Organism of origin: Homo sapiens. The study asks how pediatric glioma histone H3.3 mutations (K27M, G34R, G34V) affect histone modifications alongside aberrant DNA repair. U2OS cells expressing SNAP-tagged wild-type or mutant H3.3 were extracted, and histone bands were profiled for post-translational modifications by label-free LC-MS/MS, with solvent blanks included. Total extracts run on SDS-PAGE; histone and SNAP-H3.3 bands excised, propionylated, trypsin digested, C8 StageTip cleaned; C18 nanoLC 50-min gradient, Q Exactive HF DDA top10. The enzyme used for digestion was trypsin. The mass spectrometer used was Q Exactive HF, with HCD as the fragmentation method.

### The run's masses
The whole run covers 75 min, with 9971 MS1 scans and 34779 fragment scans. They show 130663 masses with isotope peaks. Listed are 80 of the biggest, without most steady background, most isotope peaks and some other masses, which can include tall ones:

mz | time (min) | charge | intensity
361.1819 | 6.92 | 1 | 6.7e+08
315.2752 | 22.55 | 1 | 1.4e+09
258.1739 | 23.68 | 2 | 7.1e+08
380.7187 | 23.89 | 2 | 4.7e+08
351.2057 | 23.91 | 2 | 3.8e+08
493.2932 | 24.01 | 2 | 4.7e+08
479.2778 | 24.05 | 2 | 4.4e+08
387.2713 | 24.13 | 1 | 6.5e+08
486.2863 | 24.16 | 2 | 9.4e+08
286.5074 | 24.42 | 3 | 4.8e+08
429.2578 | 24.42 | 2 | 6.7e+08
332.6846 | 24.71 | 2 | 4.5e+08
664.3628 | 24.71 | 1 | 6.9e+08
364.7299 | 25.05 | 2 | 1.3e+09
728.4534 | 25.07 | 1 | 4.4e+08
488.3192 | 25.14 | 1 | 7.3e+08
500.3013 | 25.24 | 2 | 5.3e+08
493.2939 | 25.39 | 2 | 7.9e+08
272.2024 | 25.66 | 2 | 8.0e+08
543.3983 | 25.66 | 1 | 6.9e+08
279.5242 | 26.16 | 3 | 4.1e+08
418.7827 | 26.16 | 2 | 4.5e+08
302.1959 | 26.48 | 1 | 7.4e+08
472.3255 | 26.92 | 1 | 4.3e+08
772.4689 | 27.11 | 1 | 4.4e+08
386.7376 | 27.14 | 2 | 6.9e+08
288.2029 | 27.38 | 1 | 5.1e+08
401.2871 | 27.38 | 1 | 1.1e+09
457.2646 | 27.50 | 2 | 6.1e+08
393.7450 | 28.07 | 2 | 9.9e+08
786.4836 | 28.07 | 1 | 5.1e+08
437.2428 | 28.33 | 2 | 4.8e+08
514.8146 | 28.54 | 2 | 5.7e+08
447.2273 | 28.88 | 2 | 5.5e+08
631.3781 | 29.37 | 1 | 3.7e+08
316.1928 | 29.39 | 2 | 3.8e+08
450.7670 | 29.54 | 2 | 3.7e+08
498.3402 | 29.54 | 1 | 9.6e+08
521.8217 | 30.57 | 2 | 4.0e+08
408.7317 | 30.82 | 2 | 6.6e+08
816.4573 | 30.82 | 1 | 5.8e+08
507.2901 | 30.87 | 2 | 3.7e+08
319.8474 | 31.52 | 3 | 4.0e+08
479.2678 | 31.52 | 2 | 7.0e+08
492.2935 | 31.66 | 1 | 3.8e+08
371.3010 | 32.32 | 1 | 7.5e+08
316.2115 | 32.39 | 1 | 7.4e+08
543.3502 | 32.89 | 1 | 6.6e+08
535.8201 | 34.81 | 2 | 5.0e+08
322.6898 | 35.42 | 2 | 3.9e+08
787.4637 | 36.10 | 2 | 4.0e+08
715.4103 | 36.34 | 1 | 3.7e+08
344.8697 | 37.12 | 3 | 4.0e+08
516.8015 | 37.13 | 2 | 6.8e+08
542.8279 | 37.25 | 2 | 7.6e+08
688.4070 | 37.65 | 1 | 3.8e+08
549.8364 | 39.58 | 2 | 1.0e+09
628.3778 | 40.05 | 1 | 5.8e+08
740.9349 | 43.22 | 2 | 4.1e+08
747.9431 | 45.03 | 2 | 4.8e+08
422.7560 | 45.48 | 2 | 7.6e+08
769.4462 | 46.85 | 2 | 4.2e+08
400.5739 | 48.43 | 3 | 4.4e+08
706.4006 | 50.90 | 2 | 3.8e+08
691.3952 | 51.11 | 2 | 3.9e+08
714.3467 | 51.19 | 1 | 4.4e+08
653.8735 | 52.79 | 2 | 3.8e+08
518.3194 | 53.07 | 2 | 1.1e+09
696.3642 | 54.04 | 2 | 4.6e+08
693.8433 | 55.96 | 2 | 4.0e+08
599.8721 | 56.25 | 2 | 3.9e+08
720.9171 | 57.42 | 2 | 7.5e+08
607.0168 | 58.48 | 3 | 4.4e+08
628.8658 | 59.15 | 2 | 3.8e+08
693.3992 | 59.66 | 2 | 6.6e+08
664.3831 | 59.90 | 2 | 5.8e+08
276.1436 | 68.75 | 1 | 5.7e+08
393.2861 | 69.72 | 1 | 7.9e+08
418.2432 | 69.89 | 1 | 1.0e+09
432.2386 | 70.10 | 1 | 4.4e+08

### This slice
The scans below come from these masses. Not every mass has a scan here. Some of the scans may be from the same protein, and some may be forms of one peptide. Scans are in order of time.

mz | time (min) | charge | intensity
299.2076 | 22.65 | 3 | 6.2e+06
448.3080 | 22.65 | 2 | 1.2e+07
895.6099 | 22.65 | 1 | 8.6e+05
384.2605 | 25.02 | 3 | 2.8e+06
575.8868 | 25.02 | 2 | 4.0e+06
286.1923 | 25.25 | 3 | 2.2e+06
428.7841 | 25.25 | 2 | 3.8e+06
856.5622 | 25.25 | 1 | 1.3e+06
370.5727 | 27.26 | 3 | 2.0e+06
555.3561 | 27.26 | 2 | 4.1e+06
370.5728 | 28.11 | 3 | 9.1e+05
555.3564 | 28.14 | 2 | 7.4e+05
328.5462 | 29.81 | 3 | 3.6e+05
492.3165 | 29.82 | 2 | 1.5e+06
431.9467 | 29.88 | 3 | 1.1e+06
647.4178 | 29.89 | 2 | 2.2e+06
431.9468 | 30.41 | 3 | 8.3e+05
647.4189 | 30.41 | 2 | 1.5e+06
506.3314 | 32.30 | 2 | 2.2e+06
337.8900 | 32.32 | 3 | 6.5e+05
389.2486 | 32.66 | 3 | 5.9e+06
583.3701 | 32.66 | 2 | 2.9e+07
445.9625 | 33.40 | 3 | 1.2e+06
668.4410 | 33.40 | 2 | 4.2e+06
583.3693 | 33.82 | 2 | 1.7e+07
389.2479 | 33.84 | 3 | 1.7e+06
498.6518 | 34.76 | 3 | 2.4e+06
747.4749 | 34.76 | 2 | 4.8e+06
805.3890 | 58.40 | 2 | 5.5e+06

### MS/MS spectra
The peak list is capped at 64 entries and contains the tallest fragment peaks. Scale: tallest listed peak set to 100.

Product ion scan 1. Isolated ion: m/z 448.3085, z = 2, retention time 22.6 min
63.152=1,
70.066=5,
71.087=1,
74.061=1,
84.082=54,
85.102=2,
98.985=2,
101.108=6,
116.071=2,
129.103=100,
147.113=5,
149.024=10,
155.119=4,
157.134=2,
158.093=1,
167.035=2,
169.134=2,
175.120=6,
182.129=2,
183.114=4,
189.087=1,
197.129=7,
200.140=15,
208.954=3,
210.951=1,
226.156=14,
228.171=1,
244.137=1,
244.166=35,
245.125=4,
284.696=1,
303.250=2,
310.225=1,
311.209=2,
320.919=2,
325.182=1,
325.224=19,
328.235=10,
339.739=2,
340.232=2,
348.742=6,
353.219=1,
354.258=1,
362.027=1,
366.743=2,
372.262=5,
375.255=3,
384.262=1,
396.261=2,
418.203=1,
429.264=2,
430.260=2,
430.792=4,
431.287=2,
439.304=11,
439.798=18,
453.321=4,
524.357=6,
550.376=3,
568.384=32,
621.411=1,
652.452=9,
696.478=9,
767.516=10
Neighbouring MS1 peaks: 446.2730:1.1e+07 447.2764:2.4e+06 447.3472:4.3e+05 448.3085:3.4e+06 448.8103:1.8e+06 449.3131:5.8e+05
Best candidate: KAKPVKPK, probability 99%
From: Histone H1.0 (H1-0, P07305)
Identified fragments:
mz,ion
70.066,immonium P
84.082,immonium K-NH3
101.108,a(1)
129.103,y(1)-H2O
147.113,y(1)
169.134,internal PV-CO
182.129,b(2)-H2O
183.114,b(2)-NH3
197.129,internal PV
200.140,b(2)
226.156,y(2)-H2O
228.171,internal VK
244.166,y(2)
284.696,y(5)++
310.225,b(3)-H2O
311.209,b(3)-NH3
325.224,internal KPV
328.235,b(3)
340.232,y(6)-NH3++
348.742,y(6)++
366.743,b(7)-NH3++
372.262,y(3)
375.255,b(7)++
384.262,y(7)++
396.261,internal AKPV
439.304,precursor-H2O++
439.798,precursor-NH3++
453.321,y(4)-H2O
524.357,b(5)
568.384,y(5)
652.452,b(6)
696.478,y(6)
767.516,y(7)

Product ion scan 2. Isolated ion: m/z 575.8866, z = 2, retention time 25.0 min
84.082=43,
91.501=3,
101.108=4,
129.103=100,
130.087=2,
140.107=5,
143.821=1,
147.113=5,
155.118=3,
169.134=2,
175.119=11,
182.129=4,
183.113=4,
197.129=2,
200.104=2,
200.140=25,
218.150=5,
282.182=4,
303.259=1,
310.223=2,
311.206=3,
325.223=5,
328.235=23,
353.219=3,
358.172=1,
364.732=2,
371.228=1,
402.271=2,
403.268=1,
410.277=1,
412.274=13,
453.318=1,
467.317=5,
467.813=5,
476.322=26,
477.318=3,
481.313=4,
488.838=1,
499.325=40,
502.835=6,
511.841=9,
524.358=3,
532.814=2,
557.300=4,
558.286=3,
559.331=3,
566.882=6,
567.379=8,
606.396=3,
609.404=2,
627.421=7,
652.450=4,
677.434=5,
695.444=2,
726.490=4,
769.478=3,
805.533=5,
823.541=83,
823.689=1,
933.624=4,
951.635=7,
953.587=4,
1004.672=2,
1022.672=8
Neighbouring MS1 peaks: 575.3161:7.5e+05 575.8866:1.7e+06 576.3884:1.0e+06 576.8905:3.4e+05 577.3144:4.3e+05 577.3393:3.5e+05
Compared with scan 1, the neutral mass is about 255.16 Da heavier. Recurring here: scan 1's b(2), b(3), b(5), b(6) and y(1). Shifted by that mass, divided by the ion's charge: that scan's b(7)++ to 502.835 (b(9)++ here), y(2) to 499.325 (y(4) here), y(3) to 627.421 (y(5) here), y(5) to 823.541 (y(7) here), y(5)++ to 412.274 (y(7)++ here).
Best candidate: KAKPVKPK[+56.0262]AK, probability 90%
From: Histone H1.0 (H1-0, P07305)
Identified fragments:
mz,ion
84.082,immonium K-NH3
101.108,a(1)
129.103,y(1)-H2O
130.087,y(1)-NH3
147.113,y(1)
169.134,internal PV-CO
182.129,b(2)-H2O
183.113,b(2)-NH3
197.129,internal PV
200.140,b(2)
218.150,y(2)
282.182,internal PK[+56.0262]
310.223,b(3)-H2O
311.206,b(3)-NH3
325.223,internal KPV
328.235,b(3)
353.219,internal PK[+56.0262]A
402.271,y(3)
410.277,internal KPK[+56.0262]
412.274,y(7)++
453.318,internal KPVK
467.317,b(8)++
467.813,y(8)-NH3++
476.322,y(8)++
481.313,y(4)-H2O
499.325,y(4)
502.835,b(9)++
511.841,y(9)++
524.358,b(5)
566.882,precursor-H2O++
567.379,precursor-NH3++
606.396,internal PVKPK[+56.0262]
627.421,y(5)
652.450,b(6)
677.434,internal PVKPK[+56.0262]A
726.490,y(6)
823.541,y(7)
933.624,b(8)
951.635,y(8)
1004.672,b(9)
1022.672,y(9)

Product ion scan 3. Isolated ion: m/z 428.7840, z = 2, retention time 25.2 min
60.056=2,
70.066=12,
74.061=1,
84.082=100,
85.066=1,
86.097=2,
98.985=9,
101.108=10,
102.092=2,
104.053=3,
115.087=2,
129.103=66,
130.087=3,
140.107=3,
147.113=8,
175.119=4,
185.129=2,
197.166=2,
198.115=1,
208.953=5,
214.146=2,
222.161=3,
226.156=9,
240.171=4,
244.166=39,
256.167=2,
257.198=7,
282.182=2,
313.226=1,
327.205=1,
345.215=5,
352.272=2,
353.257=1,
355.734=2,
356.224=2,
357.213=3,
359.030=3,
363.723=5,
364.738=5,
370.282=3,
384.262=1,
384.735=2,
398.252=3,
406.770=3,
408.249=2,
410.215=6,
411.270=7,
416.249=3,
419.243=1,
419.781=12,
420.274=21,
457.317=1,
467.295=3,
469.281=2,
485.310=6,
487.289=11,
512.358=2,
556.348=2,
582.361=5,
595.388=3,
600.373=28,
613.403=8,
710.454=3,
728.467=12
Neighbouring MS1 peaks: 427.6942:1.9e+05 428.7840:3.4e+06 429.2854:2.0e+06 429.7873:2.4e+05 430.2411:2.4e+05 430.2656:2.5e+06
Best candidate: KKLAATPK, probability 99%
From: Histone H1.0 (H1-0, P07305)
Identified fragments:
mz,ion
70.066,immonium P
74.061,immonium T
84.082,immonium K-NH3
86.097,immonium L/I
101.108,a(1)
129.103,y(1)-H2O
130.087,y(1)-NH3
147.113,y(1)
185.129,internal LA
226.156,y(2)-H2O
240.171,b(2)-NH3
244.166,y(2)
256.167,internal LAA
257.198,b(2)
313.226,internal KLA
327.205,y(3)-H2O
345.215,y(3)
352.272,b(3)-H2O
353.257,b(3)-NH3
355.734,b(7)++
356.224,y(7)-NH3++
357.213,internal LAAT
364.738,y(7)++
370.282,b(3)
384.262,internal KLAA
416.249,y(4)
419.781,precursor-H2O++
420.274,precursor-NH3++
469.281,y(5)-H2O
487.289,y(5)
512.358,b(5)
582.361,y(6)-H2O
595.388,b(6)-H2O
600.373,y(6)
613.403,b(6)
710.454,b(7)
728.467,y(7)

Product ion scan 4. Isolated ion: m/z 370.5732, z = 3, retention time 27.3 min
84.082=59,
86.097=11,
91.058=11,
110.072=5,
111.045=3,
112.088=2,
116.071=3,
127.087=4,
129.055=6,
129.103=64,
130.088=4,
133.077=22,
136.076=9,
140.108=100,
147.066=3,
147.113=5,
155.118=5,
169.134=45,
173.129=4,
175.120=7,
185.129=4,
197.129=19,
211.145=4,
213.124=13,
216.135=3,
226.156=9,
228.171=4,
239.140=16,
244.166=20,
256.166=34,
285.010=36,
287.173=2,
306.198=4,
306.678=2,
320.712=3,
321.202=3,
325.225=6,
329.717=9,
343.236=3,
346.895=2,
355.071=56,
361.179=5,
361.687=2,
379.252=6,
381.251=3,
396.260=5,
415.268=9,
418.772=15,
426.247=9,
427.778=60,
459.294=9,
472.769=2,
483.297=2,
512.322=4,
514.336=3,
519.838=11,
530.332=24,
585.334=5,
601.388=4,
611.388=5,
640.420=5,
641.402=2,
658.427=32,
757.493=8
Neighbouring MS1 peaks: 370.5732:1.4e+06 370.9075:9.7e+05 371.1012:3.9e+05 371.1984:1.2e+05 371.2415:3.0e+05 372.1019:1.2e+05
Best candidate: AK[+56.0262]PVKASKPK, probability 90%
From: Histone H1.0 (H1-0, P07305)
Identified fragments:
mz,ion
84.082,immonium K-NH3
129.103,y(1)-H2O
130.088,y(1)-NH3
147.113,y(1)
226.156,y(2)-H2O
228.171,a(2)
239.140,b(2)-NH3
244.166,y(2)
256.166,b(2)
287.173,internal KAS
320.712,y(6)-H2O++
321.202,y(6)-NH3++
325.225,a(3)
329.717,y(6)++
346.895,y(9)+++
379.252,y(7)++
381.251,internal K[+56.0262]PV
396.260,internal PVKA
415.268,internal KASK
418.772,y(8)-H2O++
427.778,y(8)++
459.294,y(4)
483.297,internal PVKAS
512.322,y(5)-H2O
519.838,y(9)++
530.332,y(5)
611.388,internal PVKASK
640.420,y(6)-H2O
641.402,y(6)-NH3
658.427,y(6)
757.493,y(7)

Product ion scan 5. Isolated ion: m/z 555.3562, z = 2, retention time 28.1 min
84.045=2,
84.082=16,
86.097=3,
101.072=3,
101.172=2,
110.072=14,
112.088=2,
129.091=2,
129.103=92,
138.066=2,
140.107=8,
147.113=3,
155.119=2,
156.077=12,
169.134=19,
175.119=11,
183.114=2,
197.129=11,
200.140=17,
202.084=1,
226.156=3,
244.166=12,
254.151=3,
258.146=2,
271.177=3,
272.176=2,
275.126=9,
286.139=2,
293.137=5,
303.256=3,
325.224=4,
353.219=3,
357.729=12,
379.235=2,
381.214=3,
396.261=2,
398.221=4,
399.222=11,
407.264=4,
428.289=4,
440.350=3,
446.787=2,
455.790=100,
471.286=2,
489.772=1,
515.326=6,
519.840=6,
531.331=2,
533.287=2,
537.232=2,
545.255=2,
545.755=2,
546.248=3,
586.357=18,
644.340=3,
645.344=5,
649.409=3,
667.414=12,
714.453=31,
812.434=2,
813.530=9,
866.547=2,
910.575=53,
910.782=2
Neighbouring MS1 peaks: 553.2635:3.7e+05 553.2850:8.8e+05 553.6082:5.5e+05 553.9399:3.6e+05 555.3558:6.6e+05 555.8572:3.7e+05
The same neutral mass as scan 4, at another charge. A modification may sit on another residue here, which would move the fragments between the two sites. Recurring here: scan 4's y(1), y(2) and y(9)++.
Best candidate: AKPVKASK[+56.0262]PK, probability 90%
From: Histone H1.0 (H1-0, P07305)
Identified fragments:
mz,ion
84.082,immonium K-NH3
129.103,y(1)-H2O
147.113,y(1)
169.134,internal PV-CO
183.114,b(2)-NH3
197.129,internal PV
200.140,b(2)
226.156,y(2)-H2O
244.166,y(2)
325.224,internal KPV
357.729,y(6)++
379.235,b(4)-NH3
396.261,b(4)
407.264,y(7)++
428.289,y(3)
446.787,y(8)-H2O++
455.790,y(8)++
515.326,y(4)
519.840,y(9)++
586.357,y(5)
667.414,internal PVKASK[+56.0262]
714.453,y(6)
813.530,y(7)
866.547,b(8)
910.575,y(8)

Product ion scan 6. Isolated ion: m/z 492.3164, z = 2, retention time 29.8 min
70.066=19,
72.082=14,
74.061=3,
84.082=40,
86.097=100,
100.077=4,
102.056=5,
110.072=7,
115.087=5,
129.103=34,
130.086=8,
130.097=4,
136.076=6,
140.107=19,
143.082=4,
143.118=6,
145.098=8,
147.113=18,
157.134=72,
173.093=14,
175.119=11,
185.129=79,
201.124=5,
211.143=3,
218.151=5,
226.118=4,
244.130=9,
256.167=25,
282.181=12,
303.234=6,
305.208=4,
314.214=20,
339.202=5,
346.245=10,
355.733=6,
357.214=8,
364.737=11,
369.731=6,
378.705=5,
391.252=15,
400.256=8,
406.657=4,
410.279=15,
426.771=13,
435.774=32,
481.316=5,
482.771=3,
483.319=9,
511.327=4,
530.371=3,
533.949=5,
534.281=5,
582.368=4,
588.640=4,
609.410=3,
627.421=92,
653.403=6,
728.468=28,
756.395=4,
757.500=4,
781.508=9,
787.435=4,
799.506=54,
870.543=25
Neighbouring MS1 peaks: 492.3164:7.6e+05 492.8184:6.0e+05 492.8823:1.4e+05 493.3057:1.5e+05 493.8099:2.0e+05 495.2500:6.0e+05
Best candidate: LAATPK[+56.0262]KAK, probability 85%
From: Histone H1.0 (H1-0, P07305)
Identified fragments:
mz,ion
70.066,immonium P
74.061,immonium T
84.082,immonium K-NH3
86.097,immonium L/I
115.087,internal AA-CO
129.103,y(1)-H2O
130.086,y(1)-NH3
143.082,internal AA
145.098,internal AT-CO
147.113,y(1)
157.134,a(2)
173.093,internal AT
185.129,b(2)
201.124,y(2)-NH3
218.151,y(2)
226.118,internal AAT-H2O
244.130,internal AAT
256.167,b(3)
282.181,internal PK[+56.0262]
314.214,y(5)++
339.202,b(4)-H2O
346.245,y(3)
355.733,y(6)-H2O++
357.214,b(4)
364.737,y(6)++
391.252,y(7)-H2O++
400.256,y(7)++
410.279,internal PK[+56.0262]K
426.771,y(8)-H2O++
435.774,y(8)++
481.316,internal PK[+56.0262]KA
511.327,internal TPK[+56.0262]K
530.371,y(4)
627.421,y(5)
728.468,y(6)
799.506,y(7)
870.543,y(8)

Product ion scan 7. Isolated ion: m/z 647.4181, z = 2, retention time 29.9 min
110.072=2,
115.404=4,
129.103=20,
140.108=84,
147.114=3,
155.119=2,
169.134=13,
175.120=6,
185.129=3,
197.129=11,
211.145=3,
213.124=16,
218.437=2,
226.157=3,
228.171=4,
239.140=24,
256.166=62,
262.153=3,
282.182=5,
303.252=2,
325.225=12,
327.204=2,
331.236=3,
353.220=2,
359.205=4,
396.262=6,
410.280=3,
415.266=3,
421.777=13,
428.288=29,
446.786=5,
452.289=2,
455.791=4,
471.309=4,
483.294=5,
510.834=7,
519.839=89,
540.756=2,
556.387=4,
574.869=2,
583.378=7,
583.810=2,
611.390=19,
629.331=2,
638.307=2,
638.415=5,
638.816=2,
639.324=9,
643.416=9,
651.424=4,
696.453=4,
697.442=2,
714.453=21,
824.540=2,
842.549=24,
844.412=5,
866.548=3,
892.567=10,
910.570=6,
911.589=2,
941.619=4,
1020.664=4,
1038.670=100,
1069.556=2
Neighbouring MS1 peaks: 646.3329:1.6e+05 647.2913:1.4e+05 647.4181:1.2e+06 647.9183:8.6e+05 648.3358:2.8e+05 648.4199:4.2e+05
Relative to scan 5, the neutral mass is about 184.12 Da heavier. Shared peaks include that scan's b(8) and y(1). Shifted by that mass: scan 5's y(2) to 428.288 (y(3) here).
Best candidate: AK[+56.0262]PVKASKPK[+56.0262]K, probability 90%
From: Histone H1.0 (H1-0, P07305)
Identified fragments:
mz,ion
129.103,y(1)-H2O
147.114,y(1)
169.134,internal PV-CO
197.129,internal PV
226.157,internal KP
228.171,a(2)
239.140,b(2)-NH3
256.166,b(2)
282.182,b(5)-NH3++
325.225,a(3)
331.236,y(2)
353.220,b(3)
396.262,internal PVKA
410.280,y(3)-H2O
415.266,internal KASK
421.777,y(7)++
428.288,y(3)
452.289,b(4)
471.309,y(8)++
483.294,internal PVKAS
510.834,y(9)-H2O++
519.839,y(9)++
556.387,y(4)
611.390,internal PVKASK
638.415,precursor-H2O++
643.416,y(5)
651.424,b(6)
714.453,y(6)
824.540,y(7)-H2O
842.549,y(7)
866.548,b(8)
941.619,y(8)
1020.664,y(9)-H2O
1038.670,y(9)

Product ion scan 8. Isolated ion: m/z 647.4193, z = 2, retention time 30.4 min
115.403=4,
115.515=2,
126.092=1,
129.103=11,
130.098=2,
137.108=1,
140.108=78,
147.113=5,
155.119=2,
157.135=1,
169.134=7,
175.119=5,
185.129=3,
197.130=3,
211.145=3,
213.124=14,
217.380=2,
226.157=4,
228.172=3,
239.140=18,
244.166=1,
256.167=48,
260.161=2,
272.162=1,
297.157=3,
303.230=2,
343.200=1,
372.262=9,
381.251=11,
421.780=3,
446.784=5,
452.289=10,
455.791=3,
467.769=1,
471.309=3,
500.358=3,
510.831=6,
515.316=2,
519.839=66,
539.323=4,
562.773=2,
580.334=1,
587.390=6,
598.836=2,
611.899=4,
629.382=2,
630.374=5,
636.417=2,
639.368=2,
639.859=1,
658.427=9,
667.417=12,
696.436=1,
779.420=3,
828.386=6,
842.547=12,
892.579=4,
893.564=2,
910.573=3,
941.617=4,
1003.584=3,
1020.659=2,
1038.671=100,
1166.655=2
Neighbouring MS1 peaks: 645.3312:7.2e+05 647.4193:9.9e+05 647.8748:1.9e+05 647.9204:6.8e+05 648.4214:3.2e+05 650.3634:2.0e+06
Same precursor as scan 7. A modification may sit on another residue here, which would move the fragments between the two sites. Recurring here: that scan's b(4), y(1), y(7), y(7)++, y(8), y(8)++, y(9) and y(9)++.
Best candidate: AK[+56.0262]PVK[+56.0262]ASKPKK, probability 90%
From: Histone H1.0 (H1-0, P07305)
Identified fragments:
mz,ion
129.103,y(1)-H2O
147.113,y(1)
169.134,internal PV-CO
197.130,internal PV
226.157,internal KP
228.172,a(2)
239.140,b(2)-NH3
256.167,b(2)
343.200,internal K[+56.0262]AS
372.262,y(3)
381.251,internal K[+56.0262]PV
421.780,y(7)++
452.289,b(4)
471.309,y(8)++
500.358,y(4)
510.831,y(9)-H2O++
519.839,y(9)++
539.323,internal PVK[+56.0262]AS
587.390,y(5)
611.899,y(10)++
636.417,b(5)
658.427,y(6)
667.417,internal PVK[+56.0262]ASK
842.547,y(7)
941.617,y(8)
1020.659,y(9)-H2O
1038.671,y(9)

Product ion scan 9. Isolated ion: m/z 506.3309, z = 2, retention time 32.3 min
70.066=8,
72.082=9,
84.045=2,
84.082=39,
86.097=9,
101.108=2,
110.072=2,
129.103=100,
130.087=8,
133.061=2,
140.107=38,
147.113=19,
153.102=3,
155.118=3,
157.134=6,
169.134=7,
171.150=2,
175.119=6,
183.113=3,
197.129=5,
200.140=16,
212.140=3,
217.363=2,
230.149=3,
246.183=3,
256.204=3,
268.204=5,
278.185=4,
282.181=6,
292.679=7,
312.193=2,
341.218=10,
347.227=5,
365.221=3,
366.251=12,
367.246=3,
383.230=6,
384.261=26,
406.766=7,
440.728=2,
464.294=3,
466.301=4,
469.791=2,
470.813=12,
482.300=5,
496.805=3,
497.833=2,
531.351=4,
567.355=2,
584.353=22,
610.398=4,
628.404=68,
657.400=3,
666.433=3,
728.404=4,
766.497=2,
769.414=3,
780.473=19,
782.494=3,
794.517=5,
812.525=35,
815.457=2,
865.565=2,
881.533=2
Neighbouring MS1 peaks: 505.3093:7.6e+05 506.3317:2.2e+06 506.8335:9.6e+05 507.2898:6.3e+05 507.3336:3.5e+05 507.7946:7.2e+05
Best candidate: AKK[+56.0262]PK[+56.0262]TVK, probability 90%
From: Histone H1.0 (H1-0, P07305)
Identified fragments:
mz,ion
70.066,immonium P
72.082,immonium V
84.082,immonium K-NH3
101.108,immonium K
129.103,y(1)-H2O
130.087,y(1)-NH3
147.113,y(1)
183.113,b(2)-NH3
200.140,b(2)
246.183,y(2)
282.181,internal K[+56.0262]P
347.227,y(3)
365.221,internal PK[+56.0262]T-H2O
366.251,b(3)-H2O
383.230,internal PK[+56.0262]T
384.261,b(3)
406.766,y(6)++
466.301,internal K[+56.0262]PK[+56.0262]
470.813,y(7)++
482.300,internal PK[+56.0262]TV
531.351,y(4)
610.398,y(5)-H2O
628.404,y(5)
794.517,y(6)-H2O
812.525,y(6)

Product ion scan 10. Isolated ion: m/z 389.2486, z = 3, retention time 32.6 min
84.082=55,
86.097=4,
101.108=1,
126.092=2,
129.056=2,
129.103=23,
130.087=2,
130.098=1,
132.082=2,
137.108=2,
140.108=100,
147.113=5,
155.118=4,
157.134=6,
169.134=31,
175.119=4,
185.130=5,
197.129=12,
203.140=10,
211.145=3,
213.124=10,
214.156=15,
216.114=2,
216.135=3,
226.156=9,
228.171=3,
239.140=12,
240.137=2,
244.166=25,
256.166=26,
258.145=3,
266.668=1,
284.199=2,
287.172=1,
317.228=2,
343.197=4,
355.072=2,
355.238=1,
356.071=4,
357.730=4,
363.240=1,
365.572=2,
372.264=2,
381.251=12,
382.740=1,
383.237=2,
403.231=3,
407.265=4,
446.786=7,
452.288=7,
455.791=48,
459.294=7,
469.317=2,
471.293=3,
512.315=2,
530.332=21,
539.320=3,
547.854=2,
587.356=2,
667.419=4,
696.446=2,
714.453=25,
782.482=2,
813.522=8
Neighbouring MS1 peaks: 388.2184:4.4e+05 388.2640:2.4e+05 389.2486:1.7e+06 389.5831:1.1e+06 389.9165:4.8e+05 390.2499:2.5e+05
Relative to scan 5, the neutral mass is about 56.03 Da heavier. The peaks in common include scan 5's y(1), y(2), y(6), y(6)++, y(7), y(7)++ and y(8)++. Shifted by that mass, divided by the ion's charge: that scan's b(2) to 256.166, b(4) to 452.288, y(9)++ to 547.854.
Best candidate: AK[+56.0262]PVK[+56.0262]ASKPK, probability 90%
From: Histone H1.0 (H1-0, P07305)
Identified fragments:
mz,ion
84.082,immonium K-NH3
101.108,immonium K
129.103,y(1)-H2O
130.087,y(1)-NH3
147.113,y(1)
226.156,y(2)-H2O
228.171,a(2)
239.140,b(2)-NH3
244.166,y(2)
256.166,b(2)
287.172,internal ASK
343.197,internal K[+56.0262]AS
355.238,y(3)-NH3
357.730,y(6)++
365.572,y(9)+++
372.264,y(3)
381.251,internal K[+56.0262]PV
407.265,y(7)++
446.786,y(8)-H2O++
452.288,b(4)
455.791,y(8)++
459.294,y(4)
471.293,internal K[+56.0262]ASK
512.315,y(5)-H2O
530.332,y(5)
539.320,internal PVK[+56.0262]AS
547.854,y(9)++
667.419,internal PVK[+56.0262]ASK
696.446,y(6)-H2O
714.453,y(6)
813.522,y(7)

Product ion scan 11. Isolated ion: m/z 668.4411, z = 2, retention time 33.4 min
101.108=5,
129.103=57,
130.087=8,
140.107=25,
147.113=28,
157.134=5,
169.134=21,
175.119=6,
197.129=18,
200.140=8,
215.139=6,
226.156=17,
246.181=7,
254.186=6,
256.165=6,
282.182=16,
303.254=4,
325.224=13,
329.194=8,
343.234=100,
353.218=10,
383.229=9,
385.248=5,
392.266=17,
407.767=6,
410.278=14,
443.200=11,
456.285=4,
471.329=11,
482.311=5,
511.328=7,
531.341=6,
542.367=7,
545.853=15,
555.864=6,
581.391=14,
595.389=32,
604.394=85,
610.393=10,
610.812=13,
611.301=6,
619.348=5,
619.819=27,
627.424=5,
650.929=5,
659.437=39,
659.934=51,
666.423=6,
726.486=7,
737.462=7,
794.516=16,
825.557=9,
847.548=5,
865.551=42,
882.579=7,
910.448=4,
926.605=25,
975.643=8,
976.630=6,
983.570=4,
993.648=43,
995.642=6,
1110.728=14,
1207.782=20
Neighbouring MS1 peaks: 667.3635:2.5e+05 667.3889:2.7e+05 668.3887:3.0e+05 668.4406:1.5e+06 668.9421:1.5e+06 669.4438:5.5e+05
Best candidate: KPK[+56.0262]TVK[+56.0262]AKPVK, probability 90%
From: Histone H1.0 (H1-0, P07305)
Identified fragments:
mz,ion
101.108,a(1)
129.103,y(1)-H2O
130.087,y(1)-NH3
147.113,y(1)
169.134,internal PV-CO
197.129,internal PV
200.140,internal AK
226.156,b(2)
246.181,y(2)
254.186,internal PK[+56.0262]-CO
256.165,internal K[+56.0262]A
282.182,internal PK[+56.0262]
325.224,y(3)-H2O
343.234,y(3)
383.229,internal PK[+56.0262]T
385.248,internal K[+56.0262]TV
392.266,b(3)-H2O
410.278,b(3)
456.285,internal TVK[+56.0262]A
471.329,y(4)
511.328,b(4)
542.367,y(5)
545.853,b(9)++
555.864,y(9)++
595.389,b(10)++
604.394,y(10)++
610.393,b(5)
659.437,precursor-H2O++
659.934,precursor-NH3++
666.423,internal PK[+56.0262]TVK[+56.0262]
726.486,y(6)
737.462,internal PK[+56.0262]TVK[+56.0262]A
794.516,b(6)
825.557,y(7)
847.548,b(7)-H2O
865.551,b(7)
926.605,y(8)
975.643,b(8)-H2O
993.648,b(8)
1110.728,y(9)
1207.782,y(10)

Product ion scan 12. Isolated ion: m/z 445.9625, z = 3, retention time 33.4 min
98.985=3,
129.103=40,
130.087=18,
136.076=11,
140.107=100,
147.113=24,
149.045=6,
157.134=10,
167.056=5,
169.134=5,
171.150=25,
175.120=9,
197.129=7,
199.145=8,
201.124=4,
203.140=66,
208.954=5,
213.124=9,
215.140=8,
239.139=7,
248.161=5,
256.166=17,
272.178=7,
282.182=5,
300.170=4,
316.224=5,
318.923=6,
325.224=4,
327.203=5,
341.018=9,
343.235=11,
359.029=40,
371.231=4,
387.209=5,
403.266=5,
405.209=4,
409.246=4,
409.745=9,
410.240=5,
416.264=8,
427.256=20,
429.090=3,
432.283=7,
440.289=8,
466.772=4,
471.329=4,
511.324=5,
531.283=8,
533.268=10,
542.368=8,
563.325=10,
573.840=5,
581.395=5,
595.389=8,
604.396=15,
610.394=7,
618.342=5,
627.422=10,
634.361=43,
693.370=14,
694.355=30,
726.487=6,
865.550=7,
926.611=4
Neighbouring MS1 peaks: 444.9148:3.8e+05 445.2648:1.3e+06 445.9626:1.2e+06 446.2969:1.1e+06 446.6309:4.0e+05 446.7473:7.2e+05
Best candidate: K[+56.0262]PKTVK[+56.0262]AKPVK, probability 45%; else KPK[+56.0262]TVK[+56.0262]AKPVK, probability 30%
These differ only in where the modification sits.
From: Histone H1.0 (H1-0, P07305), if the peptide is right
Identified fragments for the first candidate:
mz,ion
129.103,y(1)-H2O
130.087,y(1)-NH3
147.113,y(1)
157.134,a(1)
197.129,b(3)-NH3++
256.166,b(4)++
282.182,b(2)
325.224,y(3)-H2O
343.235,y(3)
440.289,precursor-NH3+++
471.329,y(4)
511.324,b(4)
542.368,y(5)
595.389,b(10)++
610.394,b(5)
726.487,y(6)
865.550,b(7)
926.611,y(8)

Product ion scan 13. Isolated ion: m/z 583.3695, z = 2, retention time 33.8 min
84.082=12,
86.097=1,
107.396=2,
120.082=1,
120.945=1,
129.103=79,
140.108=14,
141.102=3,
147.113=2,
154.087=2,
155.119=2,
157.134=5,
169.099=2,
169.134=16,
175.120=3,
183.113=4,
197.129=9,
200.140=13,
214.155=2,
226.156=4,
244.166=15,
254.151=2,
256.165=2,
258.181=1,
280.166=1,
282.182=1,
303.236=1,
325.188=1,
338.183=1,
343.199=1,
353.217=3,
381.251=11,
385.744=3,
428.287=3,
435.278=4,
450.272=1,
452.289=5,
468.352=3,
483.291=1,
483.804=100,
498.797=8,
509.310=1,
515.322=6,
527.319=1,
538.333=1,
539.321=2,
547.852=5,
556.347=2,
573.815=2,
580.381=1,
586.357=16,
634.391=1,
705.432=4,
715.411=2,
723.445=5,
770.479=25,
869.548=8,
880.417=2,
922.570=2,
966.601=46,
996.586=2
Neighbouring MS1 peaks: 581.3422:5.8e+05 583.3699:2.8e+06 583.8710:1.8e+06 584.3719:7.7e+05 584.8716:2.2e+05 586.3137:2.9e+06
Same neutral mass as scan 10, at another charge. A modification may sit on another residue here, which would move the fragments between the two sites. Recurring here: scan 10's y(1), y(2) and y(9)++.
Best candidate: AKPVK[+56.0262]ASK[+56.0262]PK, probability 90%
From: Histone H1.0 (H1-0, P07305)
Identified fragments:
mz,ion
84.082,immonium K-NH3
129.103,y(1)-H2O
147.113,y(1)
169.134,internal PV-CO
183.113,b(2)-NH3
197.129,internal PV
200.140,b(2)
226.156,y(2)-H2O
244.166,y(2)
256.165,internal K[+56.0262]A
280.166,b(3)-NH3
282.182,b(5)-NH3++
325.188,internal K[+56.0262]AS-H2O
343.199,internal K[+56.0262]AS
381.251,internal PVK[+56.0262]
385.744,y(6)++
428.287,y(3)
435.278,y(7)++
452.289,internal PVK[+56.0262]A
483.804,y(8)++
515.322,y(4)
527.319,internal K[+56.0262]ASK[+56.0262]
539.321,internal PVK[+56.0262]AS
547.852,y(9)++
580.381,b(5)
586.357,y(5)
634.391,b(6)-NH3
723.445,internal PVK[+56.0262]ASK[+56.0262]
770.479,y(6)
869.548,y(7)
922.570,b(8)
966.601,y(8)

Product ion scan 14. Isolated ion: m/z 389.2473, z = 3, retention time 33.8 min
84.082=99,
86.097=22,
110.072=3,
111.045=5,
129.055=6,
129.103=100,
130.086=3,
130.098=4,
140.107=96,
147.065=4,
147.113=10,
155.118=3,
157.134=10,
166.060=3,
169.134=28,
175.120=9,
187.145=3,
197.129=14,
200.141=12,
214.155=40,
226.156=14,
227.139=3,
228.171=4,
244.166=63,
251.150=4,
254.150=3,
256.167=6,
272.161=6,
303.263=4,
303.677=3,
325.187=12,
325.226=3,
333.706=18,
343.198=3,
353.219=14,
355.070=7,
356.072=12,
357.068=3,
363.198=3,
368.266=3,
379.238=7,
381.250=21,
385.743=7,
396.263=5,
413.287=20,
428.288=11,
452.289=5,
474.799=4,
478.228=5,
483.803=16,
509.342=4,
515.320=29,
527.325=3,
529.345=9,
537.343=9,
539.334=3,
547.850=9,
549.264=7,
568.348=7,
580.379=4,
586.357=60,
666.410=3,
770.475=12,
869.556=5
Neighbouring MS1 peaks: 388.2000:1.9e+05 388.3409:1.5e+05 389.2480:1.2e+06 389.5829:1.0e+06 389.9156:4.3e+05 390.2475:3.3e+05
Same precursor as scan 10. A modification may sit on another residue here, which would move the fragments between the two sites. Recurring here: scan 10's y(1), y(2) and y(9)++.
Best candidate: AKPVK[+56.0262]ASK[+56.0262]PK, probability 90%
From: Histone H1.0 (H1-0, P07305)
Identified fragments:
mz,ion
84.082,immonium K-NH3
129.103,y(1)-H2O
130.086,y(1)-NH3
147.113,y(1)
200.141,b(2)
226.156,y(2)-H2O
227.139,y(2)-NH3
244.166,y(2)
325.187,internal K[+56.0262]AS-H2O
325.226,internal KPV
343.198,internal K[+56.0262]AS
368.266,a(4)
379.238,b(4)-NH3
381.250,internal PVK[+56.0262]
385.743,y(6)++
396.263,b(4)
428.288,y(3)
452.289,internal PVK[+56.0262]A
474.799,y(8)-H2O++
483.803,y(8)++
509.342,internal KPVK[+56.0262]
515.320,y(4)
539.334,y(9)-NH3++
547.850,y(9)++
568.348,y(5)-H2O
580.379,b(5)
586.357,y(5)
770.475,y(6)
869.556,y(7)

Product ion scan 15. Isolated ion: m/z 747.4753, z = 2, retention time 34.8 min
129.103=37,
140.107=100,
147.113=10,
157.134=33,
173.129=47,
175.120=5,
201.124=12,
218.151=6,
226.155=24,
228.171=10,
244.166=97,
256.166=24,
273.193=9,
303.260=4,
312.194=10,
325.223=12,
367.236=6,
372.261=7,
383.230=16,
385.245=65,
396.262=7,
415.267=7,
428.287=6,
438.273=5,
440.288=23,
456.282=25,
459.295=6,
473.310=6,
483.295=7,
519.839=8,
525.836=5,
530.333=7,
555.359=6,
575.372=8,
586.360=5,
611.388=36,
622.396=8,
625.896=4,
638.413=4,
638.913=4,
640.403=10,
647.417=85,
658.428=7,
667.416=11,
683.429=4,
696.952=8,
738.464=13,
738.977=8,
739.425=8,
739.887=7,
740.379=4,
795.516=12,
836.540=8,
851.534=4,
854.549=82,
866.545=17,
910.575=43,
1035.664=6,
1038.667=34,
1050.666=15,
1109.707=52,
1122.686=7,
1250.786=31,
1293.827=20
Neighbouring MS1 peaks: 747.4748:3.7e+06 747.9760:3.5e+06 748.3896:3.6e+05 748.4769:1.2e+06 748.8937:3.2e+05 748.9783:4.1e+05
Relative to scan 13, this peptide measures about 328.21 Da heavier. The peaks in common include scan 13's y(1) and y(2). Moved by the same mass: scan 13's b(8) to 1250.786 (b(11) here).
Best candidate: TVK[+56.0262]AK[+56.0262]PVKASKPK, probability 90%
From: Histone H1.0 (H1-0, P07305)
Identified fragments:
mz,ion
129.103,y(1)-H2O
147.113,y(1)
173.129,a(2)
201.124,b(2)
226.155,y(2)-H2O
228.171,internal VK
244.166,y(2)
256.166,internal K[+56.0262]A
325.223,internal PVK
367.236,b(3)-H2O
372.261,y(3)
385.245,b(3)
396.262,internal PVKA
415.267,internal KASK
428.287,a(4)
438.273,b(4)-H2O
440.288,internal K[+56.0262]AK[+56.0262]
456.282,b(4)
459.295,y(4)
483.295,internal PVKAS
519.839,y(9)++
530.333,y(5)
555.359,y(10)++
611.388,internal PVKASK
622.396,b(5)-H2O
625.896,b(11)++
638.413,y(11)-H2O++
638.913,y(11)-H2O++ isotope
640.403,b(5)
647.417,y(11)++
658.428,y(6)
696.952,y(12)++
738.464,precursor-H2O++
854.549,y(8)
1035.664,b(9)
1038.667,y(9)
1109.707,y(10)
1122.686,b(10)
1250.786,b(11)
1293.827,y(11)

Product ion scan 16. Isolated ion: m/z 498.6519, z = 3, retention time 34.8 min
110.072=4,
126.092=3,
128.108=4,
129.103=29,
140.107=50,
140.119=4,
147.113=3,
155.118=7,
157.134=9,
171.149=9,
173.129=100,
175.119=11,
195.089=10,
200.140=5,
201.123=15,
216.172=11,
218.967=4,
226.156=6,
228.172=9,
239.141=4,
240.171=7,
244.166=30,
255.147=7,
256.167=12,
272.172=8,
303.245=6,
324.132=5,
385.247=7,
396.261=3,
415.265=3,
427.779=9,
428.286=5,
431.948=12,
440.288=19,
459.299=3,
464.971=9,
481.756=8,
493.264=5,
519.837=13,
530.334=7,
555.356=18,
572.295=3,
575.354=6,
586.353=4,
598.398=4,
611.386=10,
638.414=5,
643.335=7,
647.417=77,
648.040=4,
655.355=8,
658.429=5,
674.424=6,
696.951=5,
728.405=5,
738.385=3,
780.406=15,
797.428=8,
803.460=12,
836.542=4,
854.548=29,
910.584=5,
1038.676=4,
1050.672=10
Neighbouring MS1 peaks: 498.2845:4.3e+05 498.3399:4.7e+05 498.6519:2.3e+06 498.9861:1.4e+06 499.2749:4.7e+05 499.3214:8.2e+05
Same neutral mass as scan 15, at another charge and at about the same time. The peaks in common include scan 15's y(5), y(6), y(8), y(9), y(9)++, y(10)++, y(11)++ and y(12)++.
Best candidate: TVK[+56.0262]AK[+56.0262]PVKASKPK, probability 90%
From: Histone H1.0 (H1-0, P07305)
Identified fragments:
mz,ion
129.103,y(1)-H2O
147.113,y(1)
173.129,a(2)
200.140,internal KA
201.123,b(2)
226.156,y(2)-H2O
228.172,internal VK
244.166,y(2)
256.167,internal K[+56.0262]A
385.247,b(3)
396.261,internal PVKA
415.265,internal KASK
427.779,y(8)++
431.948,y(11)+++
440.288,internal K[+56.0262]AK[+56.0262]
459.299,y(4)
464.971,y(12)+++
519.837,y(9)++
530.334,y(5)
555.356,y(10)++
611.386,internal PVKASK
638.414,y(11)-H2O++
647.417,y(11)++
658.429,y(6)
674.424,b(12)++
696.951,y(12)++
836.542,y(8)-H2O
854.548,y(8)
1038.676,y(9)

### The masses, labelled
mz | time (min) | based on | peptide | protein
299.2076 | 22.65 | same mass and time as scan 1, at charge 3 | KAKPVKPK | H1-0
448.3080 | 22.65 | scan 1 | KAKPVKPK | H1-0
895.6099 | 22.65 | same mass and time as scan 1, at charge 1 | KAKPVKPK | H1-0
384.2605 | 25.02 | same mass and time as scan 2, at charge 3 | KAKPVKPK[+56.0262]AK | H1-0
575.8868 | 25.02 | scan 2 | KAKPVKPK[+56.0262]AK | H1-0
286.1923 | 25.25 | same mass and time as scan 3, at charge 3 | KKLAATPK | H1-0
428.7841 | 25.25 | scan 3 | KKLAATPK | H1-0
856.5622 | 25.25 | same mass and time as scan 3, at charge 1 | KKLAATPK | H1-0
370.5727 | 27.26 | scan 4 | AK[+56.0262]PVKASKPK | H1-0
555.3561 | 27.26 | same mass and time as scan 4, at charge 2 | AK[+56.0262]PVKASKPK | H1-0
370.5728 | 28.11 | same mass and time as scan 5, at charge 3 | AKPVKASK[+56.0262]PK | H1-0
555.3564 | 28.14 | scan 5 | AKPVKASK[+56.0262]PK | H1-0
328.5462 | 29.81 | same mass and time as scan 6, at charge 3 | LAATPK[+56.0262]KAK | H1-0
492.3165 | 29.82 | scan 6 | LAATPK[+56.0262]KAK | H1-0
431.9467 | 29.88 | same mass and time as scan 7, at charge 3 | AK[+56.0262]PVKASKPK[+56.0262]K | H1-0
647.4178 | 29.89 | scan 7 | AK[+56.0262]PVKASKPK[+56.0262]K | H1-0
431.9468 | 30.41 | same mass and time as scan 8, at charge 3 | AK[+56.0262]PVK[+56.0262]ASKPKK | H1-0
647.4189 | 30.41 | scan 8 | AK[+56.0262]PVK[+56.0262]ASKPKK | H1-0
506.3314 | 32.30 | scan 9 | AKK[+56.0262]PK[+56.0262]TVK | H1-0
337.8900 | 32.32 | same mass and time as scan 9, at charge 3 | AKK[+56.0262]PK[+56.0262]TVK | H1-0
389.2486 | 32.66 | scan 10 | AK[+56.0262]PVK[+56.0262]ASKPK | H1-0
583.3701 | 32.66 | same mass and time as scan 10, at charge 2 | AK[+56.0262]PVK[+56.0262]ASKPK | H1-0
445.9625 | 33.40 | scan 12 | K[+56.0262]PKTVK[+56.0262]AKPVK (only a guess) | H1-0, if the peptide is right
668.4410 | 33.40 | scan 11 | KPK[+56.0262]TVK[+56.0262]AKPVK | H1-0
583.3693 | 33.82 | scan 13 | AKPVK[+56.0262]ASK[+56.0262]PK | H1-0
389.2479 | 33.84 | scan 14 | AKPVK[+56.0262]ASK[+56.0262]PK | H1-0
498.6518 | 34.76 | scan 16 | TVK[+56.0262]AK[+56.0262]PVKASKPK | H1-0
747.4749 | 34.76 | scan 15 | TVK[+56.0262]AK[+56.0262]PVKASKPK | H1-0
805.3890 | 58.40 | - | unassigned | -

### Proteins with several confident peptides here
- Scans 1, 2, 3, 4, 5, 6, 7, 8, 9, 10, 11, 13, 14, 15 and 16: 9 peptides of Histone H1.0 (H1-0, P07305). These scans cover residues 148-184 of its 194 residues. Scan 12 may belong here too.